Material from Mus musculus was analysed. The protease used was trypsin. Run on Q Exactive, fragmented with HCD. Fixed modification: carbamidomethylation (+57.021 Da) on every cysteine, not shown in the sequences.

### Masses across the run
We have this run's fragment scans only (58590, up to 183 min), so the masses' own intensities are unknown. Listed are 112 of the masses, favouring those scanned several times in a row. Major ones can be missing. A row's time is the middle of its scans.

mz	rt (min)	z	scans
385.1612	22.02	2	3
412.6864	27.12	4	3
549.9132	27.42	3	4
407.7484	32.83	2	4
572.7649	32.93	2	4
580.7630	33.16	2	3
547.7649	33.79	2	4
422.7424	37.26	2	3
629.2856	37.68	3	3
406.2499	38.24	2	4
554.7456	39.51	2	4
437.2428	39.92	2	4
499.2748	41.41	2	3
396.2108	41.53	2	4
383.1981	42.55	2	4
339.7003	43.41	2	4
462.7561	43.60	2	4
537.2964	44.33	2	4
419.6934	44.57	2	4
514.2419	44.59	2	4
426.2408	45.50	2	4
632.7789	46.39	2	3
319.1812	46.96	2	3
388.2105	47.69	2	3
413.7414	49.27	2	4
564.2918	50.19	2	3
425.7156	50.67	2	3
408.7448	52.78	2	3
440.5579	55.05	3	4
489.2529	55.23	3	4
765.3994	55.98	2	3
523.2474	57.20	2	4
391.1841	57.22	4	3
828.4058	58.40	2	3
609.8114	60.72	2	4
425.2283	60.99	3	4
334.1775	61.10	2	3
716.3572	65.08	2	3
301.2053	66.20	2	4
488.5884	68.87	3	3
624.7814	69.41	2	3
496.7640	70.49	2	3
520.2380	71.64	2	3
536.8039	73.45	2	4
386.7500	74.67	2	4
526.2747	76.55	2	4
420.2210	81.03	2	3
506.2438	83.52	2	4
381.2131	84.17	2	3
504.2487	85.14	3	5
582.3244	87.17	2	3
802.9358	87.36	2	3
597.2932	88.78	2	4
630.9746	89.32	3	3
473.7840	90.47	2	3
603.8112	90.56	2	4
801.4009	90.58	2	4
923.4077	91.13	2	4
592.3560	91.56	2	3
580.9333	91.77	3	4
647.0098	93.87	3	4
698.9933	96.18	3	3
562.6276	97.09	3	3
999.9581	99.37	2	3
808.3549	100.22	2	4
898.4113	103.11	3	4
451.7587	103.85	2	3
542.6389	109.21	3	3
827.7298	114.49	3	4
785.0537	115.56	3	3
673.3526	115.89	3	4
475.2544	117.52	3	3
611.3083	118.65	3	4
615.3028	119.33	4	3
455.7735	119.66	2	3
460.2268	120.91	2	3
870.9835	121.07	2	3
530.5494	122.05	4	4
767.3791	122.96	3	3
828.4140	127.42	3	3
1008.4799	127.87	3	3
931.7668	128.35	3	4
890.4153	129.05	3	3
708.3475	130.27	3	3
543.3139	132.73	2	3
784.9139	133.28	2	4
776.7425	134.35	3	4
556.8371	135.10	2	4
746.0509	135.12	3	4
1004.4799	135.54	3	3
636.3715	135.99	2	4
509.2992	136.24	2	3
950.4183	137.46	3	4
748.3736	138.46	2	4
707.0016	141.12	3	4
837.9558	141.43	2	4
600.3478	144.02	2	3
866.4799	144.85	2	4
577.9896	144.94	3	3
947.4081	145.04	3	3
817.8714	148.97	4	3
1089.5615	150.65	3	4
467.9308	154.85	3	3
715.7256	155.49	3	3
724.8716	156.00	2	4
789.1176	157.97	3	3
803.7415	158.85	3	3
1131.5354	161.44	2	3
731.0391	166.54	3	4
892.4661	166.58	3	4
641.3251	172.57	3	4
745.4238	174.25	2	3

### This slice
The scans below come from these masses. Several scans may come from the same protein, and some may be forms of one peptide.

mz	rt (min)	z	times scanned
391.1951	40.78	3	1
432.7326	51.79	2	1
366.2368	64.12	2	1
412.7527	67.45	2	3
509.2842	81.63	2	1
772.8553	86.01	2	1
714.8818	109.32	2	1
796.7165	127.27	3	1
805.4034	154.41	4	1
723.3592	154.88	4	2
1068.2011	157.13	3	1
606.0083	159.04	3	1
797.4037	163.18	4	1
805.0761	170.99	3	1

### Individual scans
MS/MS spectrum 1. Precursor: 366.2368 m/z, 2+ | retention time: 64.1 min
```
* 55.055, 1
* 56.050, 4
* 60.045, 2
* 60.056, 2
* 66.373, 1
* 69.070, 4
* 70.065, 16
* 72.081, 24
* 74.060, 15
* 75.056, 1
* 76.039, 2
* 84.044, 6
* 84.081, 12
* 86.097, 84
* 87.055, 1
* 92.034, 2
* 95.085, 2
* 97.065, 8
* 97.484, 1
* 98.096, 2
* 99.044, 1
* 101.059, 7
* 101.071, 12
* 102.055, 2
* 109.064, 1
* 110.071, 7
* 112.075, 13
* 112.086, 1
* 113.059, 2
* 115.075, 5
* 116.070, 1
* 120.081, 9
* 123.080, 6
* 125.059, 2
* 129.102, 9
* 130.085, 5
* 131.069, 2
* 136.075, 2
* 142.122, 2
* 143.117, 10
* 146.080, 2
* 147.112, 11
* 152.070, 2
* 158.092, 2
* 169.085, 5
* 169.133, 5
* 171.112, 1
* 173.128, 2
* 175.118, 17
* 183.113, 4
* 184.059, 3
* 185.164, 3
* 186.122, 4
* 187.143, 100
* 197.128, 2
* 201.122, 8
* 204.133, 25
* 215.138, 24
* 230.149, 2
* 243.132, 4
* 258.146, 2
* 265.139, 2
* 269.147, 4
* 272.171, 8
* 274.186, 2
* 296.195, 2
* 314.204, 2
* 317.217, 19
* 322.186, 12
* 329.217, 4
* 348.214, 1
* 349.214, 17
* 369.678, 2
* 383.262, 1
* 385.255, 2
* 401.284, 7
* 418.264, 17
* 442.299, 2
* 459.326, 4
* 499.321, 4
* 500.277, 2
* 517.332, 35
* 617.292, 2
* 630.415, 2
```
Top candidate: TLVTLGK - confident
Fragment assignments: 187.14 [a2] | 86.10 [imm L/I] | 517.33 [y5] | 204.13 [y2] | 215.14 [b2] | 72.08 [imm V] | 317.22 [y3] | 418.26 [y4] | 74.06 [a1] | 84.08 [imm K-NH3] | 147.11 [y1] | 143.12 [LG-CO internal] | 129.10 [y1-H2O] | 201.12 [y4-NH3++] | 130.09 [y1-NH3] | 186.12 [y2-H2O] | 499.32 [y5-H2O] | 197.13 [b2-H2O] | 296.20 [b3-H2O] | 630.42 [y6] | 314.20 [b3] | 171.11 [LG internal]

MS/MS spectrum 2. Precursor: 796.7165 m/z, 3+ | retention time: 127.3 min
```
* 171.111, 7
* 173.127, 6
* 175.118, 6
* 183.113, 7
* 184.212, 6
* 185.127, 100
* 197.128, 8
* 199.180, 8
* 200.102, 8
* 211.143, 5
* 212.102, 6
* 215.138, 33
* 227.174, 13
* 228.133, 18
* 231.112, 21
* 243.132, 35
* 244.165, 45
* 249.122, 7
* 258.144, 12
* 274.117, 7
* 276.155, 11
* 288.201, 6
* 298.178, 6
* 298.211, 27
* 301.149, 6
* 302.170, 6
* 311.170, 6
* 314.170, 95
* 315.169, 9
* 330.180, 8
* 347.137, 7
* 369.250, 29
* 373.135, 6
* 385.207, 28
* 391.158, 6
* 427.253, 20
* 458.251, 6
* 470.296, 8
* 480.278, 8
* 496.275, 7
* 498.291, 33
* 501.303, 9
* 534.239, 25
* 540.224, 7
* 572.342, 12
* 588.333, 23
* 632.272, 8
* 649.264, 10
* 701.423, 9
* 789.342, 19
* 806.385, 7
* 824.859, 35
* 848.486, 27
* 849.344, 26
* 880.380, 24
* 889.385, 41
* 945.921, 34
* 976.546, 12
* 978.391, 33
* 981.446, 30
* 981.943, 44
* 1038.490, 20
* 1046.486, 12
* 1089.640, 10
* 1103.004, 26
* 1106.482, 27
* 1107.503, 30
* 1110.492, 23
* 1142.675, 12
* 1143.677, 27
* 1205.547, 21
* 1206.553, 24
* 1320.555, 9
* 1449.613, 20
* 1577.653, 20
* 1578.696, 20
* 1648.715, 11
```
Top candidate: ALELAIEAGAEDVKEAEDEEEK - confident
Fragment assignments: 185.13 [b2] | 314.17 [b3] | 981.94 [y18++ iso1] | 889.39 [y16++] | 824.86 [y15++] | 243.13 [LE internal] | 945.92 [y17++] | 498.29 [b5] | 215.14 [LE-CO internal] | 978.39 [y8] | 981.45 [y18++] | 385.21 [AIEA internal] | 298.21 [LAI internal] | 1106.48 [y9] | 849.34 [y7] | 534.24 [y4] | 1206.55 [y10 iso1] | 880.38 [y16-H2O++] | 1205.55 [y10] | 1449.61 [y12] | 427.25 [b4] | 789.34 [y14++] | 258.14 [y2-H2O] | 276.16 [y2] | 1648.72 [y15] | 649.26 [y5] | 200.10 [AGA internal] | 470.30 [a5] | 480.28 [b5-H2O] | 373.14 [GAED internal]

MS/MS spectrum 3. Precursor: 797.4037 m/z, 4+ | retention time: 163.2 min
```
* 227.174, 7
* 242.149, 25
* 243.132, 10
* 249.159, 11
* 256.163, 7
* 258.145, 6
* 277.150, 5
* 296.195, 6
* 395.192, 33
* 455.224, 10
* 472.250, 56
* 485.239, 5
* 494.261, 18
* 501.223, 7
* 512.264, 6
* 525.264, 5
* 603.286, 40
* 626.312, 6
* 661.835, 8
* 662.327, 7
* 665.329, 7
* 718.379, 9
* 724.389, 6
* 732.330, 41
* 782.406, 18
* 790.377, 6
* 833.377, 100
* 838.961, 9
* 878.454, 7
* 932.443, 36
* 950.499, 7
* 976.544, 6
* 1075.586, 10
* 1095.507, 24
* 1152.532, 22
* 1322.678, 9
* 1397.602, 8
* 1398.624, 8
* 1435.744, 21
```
Top candidate: LAASEAATAISHQAIQILGGMGYVTEMPAER - fairly confident
Fragment assignments: 833.38 [y7] | 472.25 [y4] | 732.33 [y6] | 603.29 [y5] | 932.44 [y8] | 242.15 [IQ internal] | 1095.51 [y9] | 1152.53 [y10] | 1435.74 [b15] | 782.41 [b16++] | 455.22 [y4-NH3] | 1322.68 [b14] | 838.96 [b17++] | 718.38 [b15++] | 1397.60 [y13] | 661.84 [b14++] | 256.16 [b3] | 227.17 [IL internal] | 626.31 [b13++] | 525.26 [b6-H2O]

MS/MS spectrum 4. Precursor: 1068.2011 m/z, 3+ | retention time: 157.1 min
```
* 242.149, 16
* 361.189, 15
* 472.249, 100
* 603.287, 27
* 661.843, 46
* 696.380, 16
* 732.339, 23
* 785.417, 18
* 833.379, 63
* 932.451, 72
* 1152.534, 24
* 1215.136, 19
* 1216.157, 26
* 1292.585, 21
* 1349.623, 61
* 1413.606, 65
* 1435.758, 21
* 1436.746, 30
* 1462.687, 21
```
Against scan 3, the neutral mass is about 16.00 Da heavier. The peaks in common include that scan's b14++, b15, y5, y6, y7, y8 and y10. Shifted by that mass: scan 3's y13 to 1413.61.
Top candidate: LAASEAATAISHQAIQILGGM(+15.99)GYVTEMPAER - fairly confident
Fragment assignments: 472.25 [b5] | 932.45 [y8] | 1413.61 [y13] | 833.38 [y7] | 1349.62 [y13-CH4SO] | 661.84 [b14++] | 603.29 [y5] | 1152.53 [y10] | 732.34 [y6] | 1435.76 [b15] | 242.15 [IQ internal]

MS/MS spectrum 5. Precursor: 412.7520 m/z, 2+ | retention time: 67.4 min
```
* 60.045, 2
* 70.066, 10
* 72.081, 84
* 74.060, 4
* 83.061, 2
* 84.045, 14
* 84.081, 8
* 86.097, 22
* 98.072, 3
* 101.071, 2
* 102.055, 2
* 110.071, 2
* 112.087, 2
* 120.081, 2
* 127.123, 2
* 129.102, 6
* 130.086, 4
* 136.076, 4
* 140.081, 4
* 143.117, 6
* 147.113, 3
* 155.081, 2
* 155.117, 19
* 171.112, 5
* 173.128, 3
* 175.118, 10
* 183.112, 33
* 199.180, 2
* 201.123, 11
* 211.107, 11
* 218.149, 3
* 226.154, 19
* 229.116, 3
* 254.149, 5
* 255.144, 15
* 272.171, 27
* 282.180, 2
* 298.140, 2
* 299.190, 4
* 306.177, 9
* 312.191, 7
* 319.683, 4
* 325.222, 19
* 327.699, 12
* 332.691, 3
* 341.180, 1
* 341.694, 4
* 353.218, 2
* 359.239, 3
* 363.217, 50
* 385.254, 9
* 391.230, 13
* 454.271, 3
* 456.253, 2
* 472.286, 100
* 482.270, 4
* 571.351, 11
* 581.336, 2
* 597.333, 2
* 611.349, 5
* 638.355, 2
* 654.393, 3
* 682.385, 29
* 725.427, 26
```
Top candidate: TVAPALPR - fairly confident
Fragment assignments: 72.08 [imm V] | 183.11 [b2-H2O] | 272.17 [y2] | 86.10 [imm L/I] | 255.14 [y2-NH3] | 201.12 [b2] | 175.12 [y1] | 70.07 [imm P] | 385.25 [y3] | 254.15 [b3-H2O] | 74.06 [a1] | 173.13 [a2] | 112.09 [imm R-NH3] | 353.22 [APAL internal] | 282.18 [PAL internal]

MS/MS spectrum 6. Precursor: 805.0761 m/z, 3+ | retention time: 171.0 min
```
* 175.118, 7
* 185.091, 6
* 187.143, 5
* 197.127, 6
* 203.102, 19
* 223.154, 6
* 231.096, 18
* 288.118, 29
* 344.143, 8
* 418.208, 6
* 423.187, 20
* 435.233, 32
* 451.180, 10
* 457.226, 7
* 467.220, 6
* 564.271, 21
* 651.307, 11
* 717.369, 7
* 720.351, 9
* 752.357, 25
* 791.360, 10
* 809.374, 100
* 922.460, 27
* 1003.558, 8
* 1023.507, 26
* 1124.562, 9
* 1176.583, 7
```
Top candidate: TEGYIGVLIDDLTTLGTSEPYR - confident
Fragment assignments: 809.37 [y7] | 435.23 [y3] | 288.12 [b3] | 922.46 [y8] | 1023.51 [y9] | 752.36 [y6] | 564.27 [b5] | 423.19 [a4] | 203.10 [a2] | 231.10 [b2] | 651.31 [y5] | 451.18 [b4] | 791.36 [y7-H2O] | 720.35 [b7] | 1124.56 [y10] | 344.14 [IDD internal] | 175.12 [y1] | 457.23 [LIDD internal] | 1176.58 [b11] | 418.21 [y3-NH3]

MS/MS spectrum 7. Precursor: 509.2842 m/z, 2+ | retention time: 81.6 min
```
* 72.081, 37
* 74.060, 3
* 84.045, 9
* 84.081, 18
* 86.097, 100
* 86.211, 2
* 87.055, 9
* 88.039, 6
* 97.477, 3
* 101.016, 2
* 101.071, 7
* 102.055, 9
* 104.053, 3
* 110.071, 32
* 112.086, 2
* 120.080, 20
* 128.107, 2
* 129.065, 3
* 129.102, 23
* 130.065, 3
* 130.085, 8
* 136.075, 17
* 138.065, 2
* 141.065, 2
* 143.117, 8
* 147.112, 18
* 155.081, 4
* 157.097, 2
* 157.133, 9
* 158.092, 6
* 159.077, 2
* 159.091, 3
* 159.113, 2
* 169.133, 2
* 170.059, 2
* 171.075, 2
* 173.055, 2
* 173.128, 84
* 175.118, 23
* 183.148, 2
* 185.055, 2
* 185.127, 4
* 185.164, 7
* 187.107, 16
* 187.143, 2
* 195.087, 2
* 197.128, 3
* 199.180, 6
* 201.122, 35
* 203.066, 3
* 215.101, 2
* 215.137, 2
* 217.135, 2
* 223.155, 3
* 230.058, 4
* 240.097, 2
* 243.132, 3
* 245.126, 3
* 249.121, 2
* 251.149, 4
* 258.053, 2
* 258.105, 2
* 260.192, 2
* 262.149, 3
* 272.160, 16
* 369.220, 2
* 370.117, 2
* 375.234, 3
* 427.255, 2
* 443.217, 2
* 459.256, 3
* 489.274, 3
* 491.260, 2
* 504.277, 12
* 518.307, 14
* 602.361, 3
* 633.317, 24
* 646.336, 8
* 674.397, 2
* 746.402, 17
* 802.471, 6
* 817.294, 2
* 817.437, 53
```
Top candidate: SIALEEISR - confident
Fragment assignments: 86.10 [imm L/I] | 173.13 [a2] | 817.44 [y7] | 201.12 [b2] | 633.32 [y5] | 175.12 [y1] | 746.40 [y6] | 272.16 [b3] | 504.28 [y4] | 84.05 [imm E-H2O] | 157.13 [IA-CO internal] | 102.06 [imm E] | 158.09 [y1-NH3] | 185.13 [IA internal] | 243.13 [LE internal] | 245.13 [y2-NH3] | 262.15 [y2] | 375.23 [y3] | 112.09 [imm R-NH3] | 215.14 [LE-CO internal] | 427.26 [IALE internal]

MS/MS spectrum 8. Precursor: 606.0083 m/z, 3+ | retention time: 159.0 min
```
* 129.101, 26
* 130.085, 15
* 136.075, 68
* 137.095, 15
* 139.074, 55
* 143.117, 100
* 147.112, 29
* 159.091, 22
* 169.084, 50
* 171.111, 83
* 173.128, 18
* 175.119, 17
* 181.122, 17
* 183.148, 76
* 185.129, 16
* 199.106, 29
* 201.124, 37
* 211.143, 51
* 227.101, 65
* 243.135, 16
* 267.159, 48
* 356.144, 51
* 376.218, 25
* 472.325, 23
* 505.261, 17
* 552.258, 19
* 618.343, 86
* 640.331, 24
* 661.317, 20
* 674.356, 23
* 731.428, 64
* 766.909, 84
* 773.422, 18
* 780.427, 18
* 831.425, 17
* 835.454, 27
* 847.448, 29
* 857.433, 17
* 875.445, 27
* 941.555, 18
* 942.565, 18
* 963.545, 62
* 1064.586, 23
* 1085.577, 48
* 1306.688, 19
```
Top candidate: GLLPEELTPLILETQK + a sodium ion in place of a proton (+21.982 Da) (site open) - fairly confident
Fragment assignments: 143.12 [a2] | 618.34 [y5] | 766.91 [y13++] | 171.11 [b2] | 731.43 [y6] | 1085.58 [b10] | 847.45 [a8] | 147.11 [y1] | 875.45 [b8] | 129.10 [y1-H2O] | 376.22 [y3] | 661.32 [b6] | 942.57 [y8 iso1] | 941.56 [y8] | 857.43 [b8-H2O] | 505.26 [y4] | 130.09 [y1-NH3]

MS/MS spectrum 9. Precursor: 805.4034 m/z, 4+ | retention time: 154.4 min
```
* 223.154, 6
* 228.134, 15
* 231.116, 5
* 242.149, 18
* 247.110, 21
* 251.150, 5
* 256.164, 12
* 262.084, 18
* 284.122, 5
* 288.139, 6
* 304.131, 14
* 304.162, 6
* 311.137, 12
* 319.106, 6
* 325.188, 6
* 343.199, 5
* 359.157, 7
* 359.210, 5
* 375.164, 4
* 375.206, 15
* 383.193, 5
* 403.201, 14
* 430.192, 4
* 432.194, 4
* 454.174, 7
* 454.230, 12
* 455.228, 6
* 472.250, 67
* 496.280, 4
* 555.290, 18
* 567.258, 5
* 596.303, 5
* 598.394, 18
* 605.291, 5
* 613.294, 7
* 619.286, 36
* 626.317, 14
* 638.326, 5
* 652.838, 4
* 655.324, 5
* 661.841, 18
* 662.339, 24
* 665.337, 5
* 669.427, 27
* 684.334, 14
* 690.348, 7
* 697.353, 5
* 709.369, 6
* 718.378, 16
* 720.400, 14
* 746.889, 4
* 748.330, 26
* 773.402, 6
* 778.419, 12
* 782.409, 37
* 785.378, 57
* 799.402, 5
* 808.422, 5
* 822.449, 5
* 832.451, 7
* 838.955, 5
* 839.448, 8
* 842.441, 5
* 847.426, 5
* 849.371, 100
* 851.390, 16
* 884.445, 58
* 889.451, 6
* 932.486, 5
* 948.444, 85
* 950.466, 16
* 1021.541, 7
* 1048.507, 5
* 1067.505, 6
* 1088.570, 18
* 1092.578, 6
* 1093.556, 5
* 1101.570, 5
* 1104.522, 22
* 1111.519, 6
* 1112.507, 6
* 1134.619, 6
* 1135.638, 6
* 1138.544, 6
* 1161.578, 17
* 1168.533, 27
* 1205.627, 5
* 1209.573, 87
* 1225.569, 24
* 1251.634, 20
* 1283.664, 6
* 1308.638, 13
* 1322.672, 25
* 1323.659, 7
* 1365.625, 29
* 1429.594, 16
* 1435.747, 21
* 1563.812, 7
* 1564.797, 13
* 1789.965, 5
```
Compared with scan 4, the neutral mass is about 16.00 Da heavier. The peaks in common include scan 4's b5, b14++ and b15. Shifted by that mass: scan 4's y5 to 619.29, y6 to 748.33, y7 to 849.37, y8 to 948.44, y10 to 1168.53.
Top candidate: LAASEAATAISHQAIQILGGM(+15.99)GYVTEM(+15.99)PAER - confident
Fragment assignments: 849.37 [y7] | 948.44 [y8] | 472.25 [b5] | 884.45 [y8-CH4SO] | 785.38 [y7-CH4SO] | 782.41 [b16++] | 619.29 [y5] | 1168.53 [y10] | 748.33 [y6] | 1322.67 [b14] | 662.34 [b14++ iso1] | 1435.75 [b15] | 1251.63 [b13] | 661.84 [b14++] | 262.08 [GGM(+15.99) internal] | 242.15 [IQ internal] | 555.29 [y5-CH4SO] | 718.38 [b15++] | 1429.59 [y13] | 228.13 [LGG internal] | 684.33 [y6-CH4SO] | 626.32 [b13++] | 256.16 [b3] | 454.23 [b5-H2O] | 359.16 [AASE internal] | 1563.81 [b16] | 1111.52 [y9] | 455.23 [y4-NH3] | 773.40 [b16-H2O++] | 325.19 [b4-H2O] | 319.11 [GGM(+15.99)G internal] | 709.37 [b15-H2O++] | 304.16 [y2] | 1789.97 [b18] | 838.96 [b17++] | 596.30 [b7-H2O] | 1048.51 [y19++] | 697.35 [b8-H2O] | 343.20 [b4] | 652.84 [b14-H2O++]
Likely also present: M(+15.99)VGVPAAFDMMLTGR/2 at m/z 806.39, with 247.11 [b2] | 304.13 [b3] | 403.20 [b4] | 1209.57 [y11] | 1308.64 [y12]

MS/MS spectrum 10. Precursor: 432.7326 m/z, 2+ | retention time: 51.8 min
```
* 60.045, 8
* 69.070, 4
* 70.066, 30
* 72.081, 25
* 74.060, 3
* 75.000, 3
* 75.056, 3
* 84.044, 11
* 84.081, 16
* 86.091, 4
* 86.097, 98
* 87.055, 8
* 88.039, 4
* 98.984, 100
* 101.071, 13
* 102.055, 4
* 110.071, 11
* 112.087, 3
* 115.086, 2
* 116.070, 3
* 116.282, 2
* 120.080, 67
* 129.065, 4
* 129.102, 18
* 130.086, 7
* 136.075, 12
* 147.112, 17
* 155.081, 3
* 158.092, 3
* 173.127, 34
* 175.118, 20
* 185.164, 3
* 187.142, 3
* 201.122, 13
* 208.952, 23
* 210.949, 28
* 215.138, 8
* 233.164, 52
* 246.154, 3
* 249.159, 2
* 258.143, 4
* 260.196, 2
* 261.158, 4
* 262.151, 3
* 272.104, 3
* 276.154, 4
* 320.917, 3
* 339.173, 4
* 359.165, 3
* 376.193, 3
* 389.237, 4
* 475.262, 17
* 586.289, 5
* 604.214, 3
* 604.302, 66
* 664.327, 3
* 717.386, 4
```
Top candidate: FLDEGRK - tentative; alternatively FLNASANK - doubtful
More than one sequence is compatible with the scan.
Fragment assignments for the leading candidate: 86.10 [imm L/I] | 120.08 [imm F] | 604.30 [y5] | 233.16 [a2] | 129.10 [y1-H2O] | 147.11 [y1] | 84.08 [imm K-NH3] | 84.04 [imm E-H2O] | 130.09 [y1-NH3] | 586.29 [y5-H2O] | 717.39 [y6] | 102.06 [imm E] | 261.16 [b2] | 88.04 [imm D] | 112.09 [imm R-NH3]

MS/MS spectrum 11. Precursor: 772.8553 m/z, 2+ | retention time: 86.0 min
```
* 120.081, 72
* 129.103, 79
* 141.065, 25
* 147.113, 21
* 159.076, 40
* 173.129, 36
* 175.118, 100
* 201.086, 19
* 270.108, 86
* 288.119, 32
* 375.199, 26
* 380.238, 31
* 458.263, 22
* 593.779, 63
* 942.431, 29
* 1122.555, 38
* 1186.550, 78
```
Top candidate: GTEAPFSGM(+15.99)YLNNK - fairly confident
Fragment assignments: 270.11 [b3-H2O] | 129.10 [y1-H2O] | 1186.55 [y10] | 120.08 [imm F] | 593.78 [y10++] | 159.08 [b2] | 1122.56 [y10-CH4SO] | 288.12 [b3] | 942.43 [y8] | 375.20 [y3] | 141.07 [b2-H2O] | 147.11 [y1] | 201.09 [EA internal]

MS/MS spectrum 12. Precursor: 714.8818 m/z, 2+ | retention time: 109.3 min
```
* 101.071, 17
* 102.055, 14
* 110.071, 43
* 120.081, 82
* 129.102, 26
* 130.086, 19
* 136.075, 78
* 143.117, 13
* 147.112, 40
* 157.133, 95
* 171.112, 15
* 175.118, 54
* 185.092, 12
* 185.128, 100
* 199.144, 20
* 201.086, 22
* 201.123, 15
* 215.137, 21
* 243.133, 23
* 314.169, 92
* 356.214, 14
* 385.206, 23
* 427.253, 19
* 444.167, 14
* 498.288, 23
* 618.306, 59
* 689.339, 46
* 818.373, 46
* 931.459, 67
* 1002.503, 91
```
Compared with scan 2, this peptide measures about 959.38 Da lighter. Shared peaks include scan 2's b2, b3, b4 and b5. Shifted by that mass: scan 2's y15 to 689.34 (y7 here).
Top candidate: ALELAIEAGAEDVK - confident
Fragment assignments: 185.13 [b2] | 157.13 [a2] | 314.17 [b3] | 1002.50 [y10] | 931.46 [y9] | 618.31 [y6] | 689.34 [y7] | 818.37 [y8] | 147.11 [y1] | 129.10 [y1-H2O] | 498.29 [b5] | 385.21 [AIEA internal] | 243.13 [LE internal] | 201.09 [EA internal] | 215.14 [LE-CO internal] | 130.09 [y1-NH3] | 427.25 [b4] | 102.06 [imm E] | 356.21 [LEL internal]

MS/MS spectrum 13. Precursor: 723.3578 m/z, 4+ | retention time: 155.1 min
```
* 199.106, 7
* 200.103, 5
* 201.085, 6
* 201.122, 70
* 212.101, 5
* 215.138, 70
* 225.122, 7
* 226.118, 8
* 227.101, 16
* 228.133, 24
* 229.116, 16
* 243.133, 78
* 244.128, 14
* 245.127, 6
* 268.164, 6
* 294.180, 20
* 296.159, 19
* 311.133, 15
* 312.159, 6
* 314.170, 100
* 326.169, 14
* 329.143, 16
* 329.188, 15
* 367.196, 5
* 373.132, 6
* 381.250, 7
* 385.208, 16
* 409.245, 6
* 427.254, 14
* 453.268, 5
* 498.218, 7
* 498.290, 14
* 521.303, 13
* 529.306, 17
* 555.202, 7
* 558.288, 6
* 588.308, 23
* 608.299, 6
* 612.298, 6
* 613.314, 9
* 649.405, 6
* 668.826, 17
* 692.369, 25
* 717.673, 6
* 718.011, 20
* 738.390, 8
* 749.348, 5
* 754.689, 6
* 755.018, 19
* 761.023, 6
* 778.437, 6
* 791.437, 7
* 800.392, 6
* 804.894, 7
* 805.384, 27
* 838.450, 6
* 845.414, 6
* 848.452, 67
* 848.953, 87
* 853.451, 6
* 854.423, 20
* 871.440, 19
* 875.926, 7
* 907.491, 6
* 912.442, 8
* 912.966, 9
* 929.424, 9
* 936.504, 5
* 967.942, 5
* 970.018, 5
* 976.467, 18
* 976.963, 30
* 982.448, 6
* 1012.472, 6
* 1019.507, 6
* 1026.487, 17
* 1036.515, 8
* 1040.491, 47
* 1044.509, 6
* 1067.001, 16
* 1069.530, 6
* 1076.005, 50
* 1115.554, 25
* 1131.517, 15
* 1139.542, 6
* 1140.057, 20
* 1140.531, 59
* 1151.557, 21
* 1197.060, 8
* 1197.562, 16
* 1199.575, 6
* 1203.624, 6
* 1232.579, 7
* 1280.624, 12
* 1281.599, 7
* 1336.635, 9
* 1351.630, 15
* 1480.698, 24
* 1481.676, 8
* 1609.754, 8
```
Compared with scan 2, this peptide measures about 502.27 Da heavier. Recurring here: that scan's b3, b4 and b5. Shifted by that mass, divided by the ion's charge: scan 2's y2 to 778.44 (y6 here), y4 to 1036.52 (y8 here), y5 to 1151.56 (y9 here), y7 to 1351.63 (y11 here), y14++ to 1040.49 (y18++ here).
Top candidate: ALELAIEAGAEDVKEAEDEEEKNLFK - confident
Fragment assignments: 314.17 [b3] | 1140.53 [y20++] | 1076.01 [y19++] | 1040.49 [y18++] | 976.96 [y16++ iso1] | 1480.70 [y12] | 1151.56 [y9] | 294.18 [y2] | 854.42 [y14++] | 296.16 [b3-H2O] | 976.47 [y16++] | 385.21 [AIEA internal] | 329.14 [EAGA internal] | 1067.00 [y19-H2O++] | 1197.56 [y21++ iso1] | 1351.63 [y11] | 1131.52 [y20-H2O++] | 427.25 [b4] | 498.29 [b5] | 521.30 [y4] | 1280.62 [y10] | 1036.52 [y8] | 1197.06 [y21++] | 1232.58 [y22++] | 804.89 [y13++] | 409.25 [b4-H2O] | 907.49 [y7] | 608.30 [y15+++] | 649.41 [y5] | 778.44 [y6] | 717.67 [y19+++] | 845.41 [y14-H2O++] | 1019.51 [y8-NH3] | 373.13 [GAED internal] | 967.94 [y16-NH3++] | 200.10 [AGA internal]

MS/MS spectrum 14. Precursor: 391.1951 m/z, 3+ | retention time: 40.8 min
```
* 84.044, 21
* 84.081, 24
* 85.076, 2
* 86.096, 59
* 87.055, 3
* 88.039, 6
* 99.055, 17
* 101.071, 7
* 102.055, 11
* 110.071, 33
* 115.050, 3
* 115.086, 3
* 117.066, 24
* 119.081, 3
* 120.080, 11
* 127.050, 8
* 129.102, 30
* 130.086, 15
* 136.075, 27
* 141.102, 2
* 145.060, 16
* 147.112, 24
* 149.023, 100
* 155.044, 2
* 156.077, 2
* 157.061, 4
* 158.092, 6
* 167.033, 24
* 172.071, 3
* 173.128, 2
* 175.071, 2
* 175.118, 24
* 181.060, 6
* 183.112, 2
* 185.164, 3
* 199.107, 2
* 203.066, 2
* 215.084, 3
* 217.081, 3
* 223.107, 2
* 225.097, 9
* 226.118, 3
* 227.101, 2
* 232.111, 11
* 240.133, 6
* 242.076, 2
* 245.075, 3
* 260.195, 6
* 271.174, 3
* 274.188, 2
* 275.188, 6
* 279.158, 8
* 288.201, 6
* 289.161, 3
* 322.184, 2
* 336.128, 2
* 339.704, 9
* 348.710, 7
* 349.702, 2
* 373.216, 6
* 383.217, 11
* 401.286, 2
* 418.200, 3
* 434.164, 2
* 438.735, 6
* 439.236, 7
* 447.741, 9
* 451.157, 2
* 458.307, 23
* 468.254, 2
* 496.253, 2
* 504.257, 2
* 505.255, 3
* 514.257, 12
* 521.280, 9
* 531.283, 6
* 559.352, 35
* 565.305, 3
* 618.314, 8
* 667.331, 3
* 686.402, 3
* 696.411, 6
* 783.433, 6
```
Top candidate: GSDESHTGILR - confident
Fragment assignments: 86.10 [imm L/I] | 559.35 [y5] | 110.07 [imm H] | 175.12 [y1] | 117.07 [a2] | 458.31 [y4] | 84.04 [imm E-H2O] | 145.06 [b2] | 514.26 [y9++] | 383.22 [y7-H2O++] | 102.06 [imm E] | 339.70 [y6-H2O++] | 447.74 [y8-H2O++] | 127.05 [b2-H2O] | 348.71 [y6++] | 158.09 [y1-NH3] | 288.20 [y2] | 696.41 [y6] | 88.04 [imm D] | 505.26 [y9-H2O++] | 271.17 [y2-NH3] | 242.08 [b3-H2O] | 401.29 [y3]

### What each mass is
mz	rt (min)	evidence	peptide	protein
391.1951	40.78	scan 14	GSDESHTGILR	Msrb2
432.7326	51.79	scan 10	FLDEGRK (only a guess)	-
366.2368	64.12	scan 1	TLVTLGK	Pdk3
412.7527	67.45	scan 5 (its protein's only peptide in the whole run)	TVAPALPR	Lnpk (rests on one peptide)
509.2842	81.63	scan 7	SIALEEISR	Acads
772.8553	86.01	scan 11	GTEAPFSGM(+15.99)YLNNK	Msrb2
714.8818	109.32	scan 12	ALELAIEAGAEDVK	Taco1
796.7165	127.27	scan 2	ALELAIEAGAEDVKEAEDEEEK	Taco1
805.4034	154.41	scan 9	LAASEAATAISHQAIQILGGM(+15.99)GYVTEM(+15.99)PAER	Acads
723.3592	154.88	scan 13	ALELAIEAGAEDVKEAEDEEEKNLFK	Taco1
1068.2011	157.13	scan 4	LAASEAATAISHQAIQILGGM(+15.99)GYVTEMPAER	Acads
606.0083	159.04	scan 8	GLLPEELTPLILETQK + a sodium ion in place of a proton (+21.982 Da) (site open)	Etfa
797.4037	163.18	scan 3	LAASEAATAISHQAIQILGGMGYVTEMPAER	Acads
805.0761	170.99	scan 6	TEGYIGVLIDDLTTLGTSEPYR	Mto1

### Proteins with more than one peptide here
- Scans 2, 12 and 13: 3 peptides of Translational activator of cytochrome c oxidase 1 (Taco1, Q8K0Z7). These scans cover residues 203-228 of its 294 residues.
- Scans 3, 4, 7 and 9: 2 peptides of Short-chain specific acyl-CoA dehydrogenase, mitochondrial (Acads, Q07417). These scans cover residues 99-107 and 350-380 of its 412 residues.
- Scans 11 and 14: 2 peptides of Methionine-R-sulfoxide reductase B2, mitochondrial (Msrb2, Q78J03). These scans cover residues 63-76 and 114-124 of its 175 residues.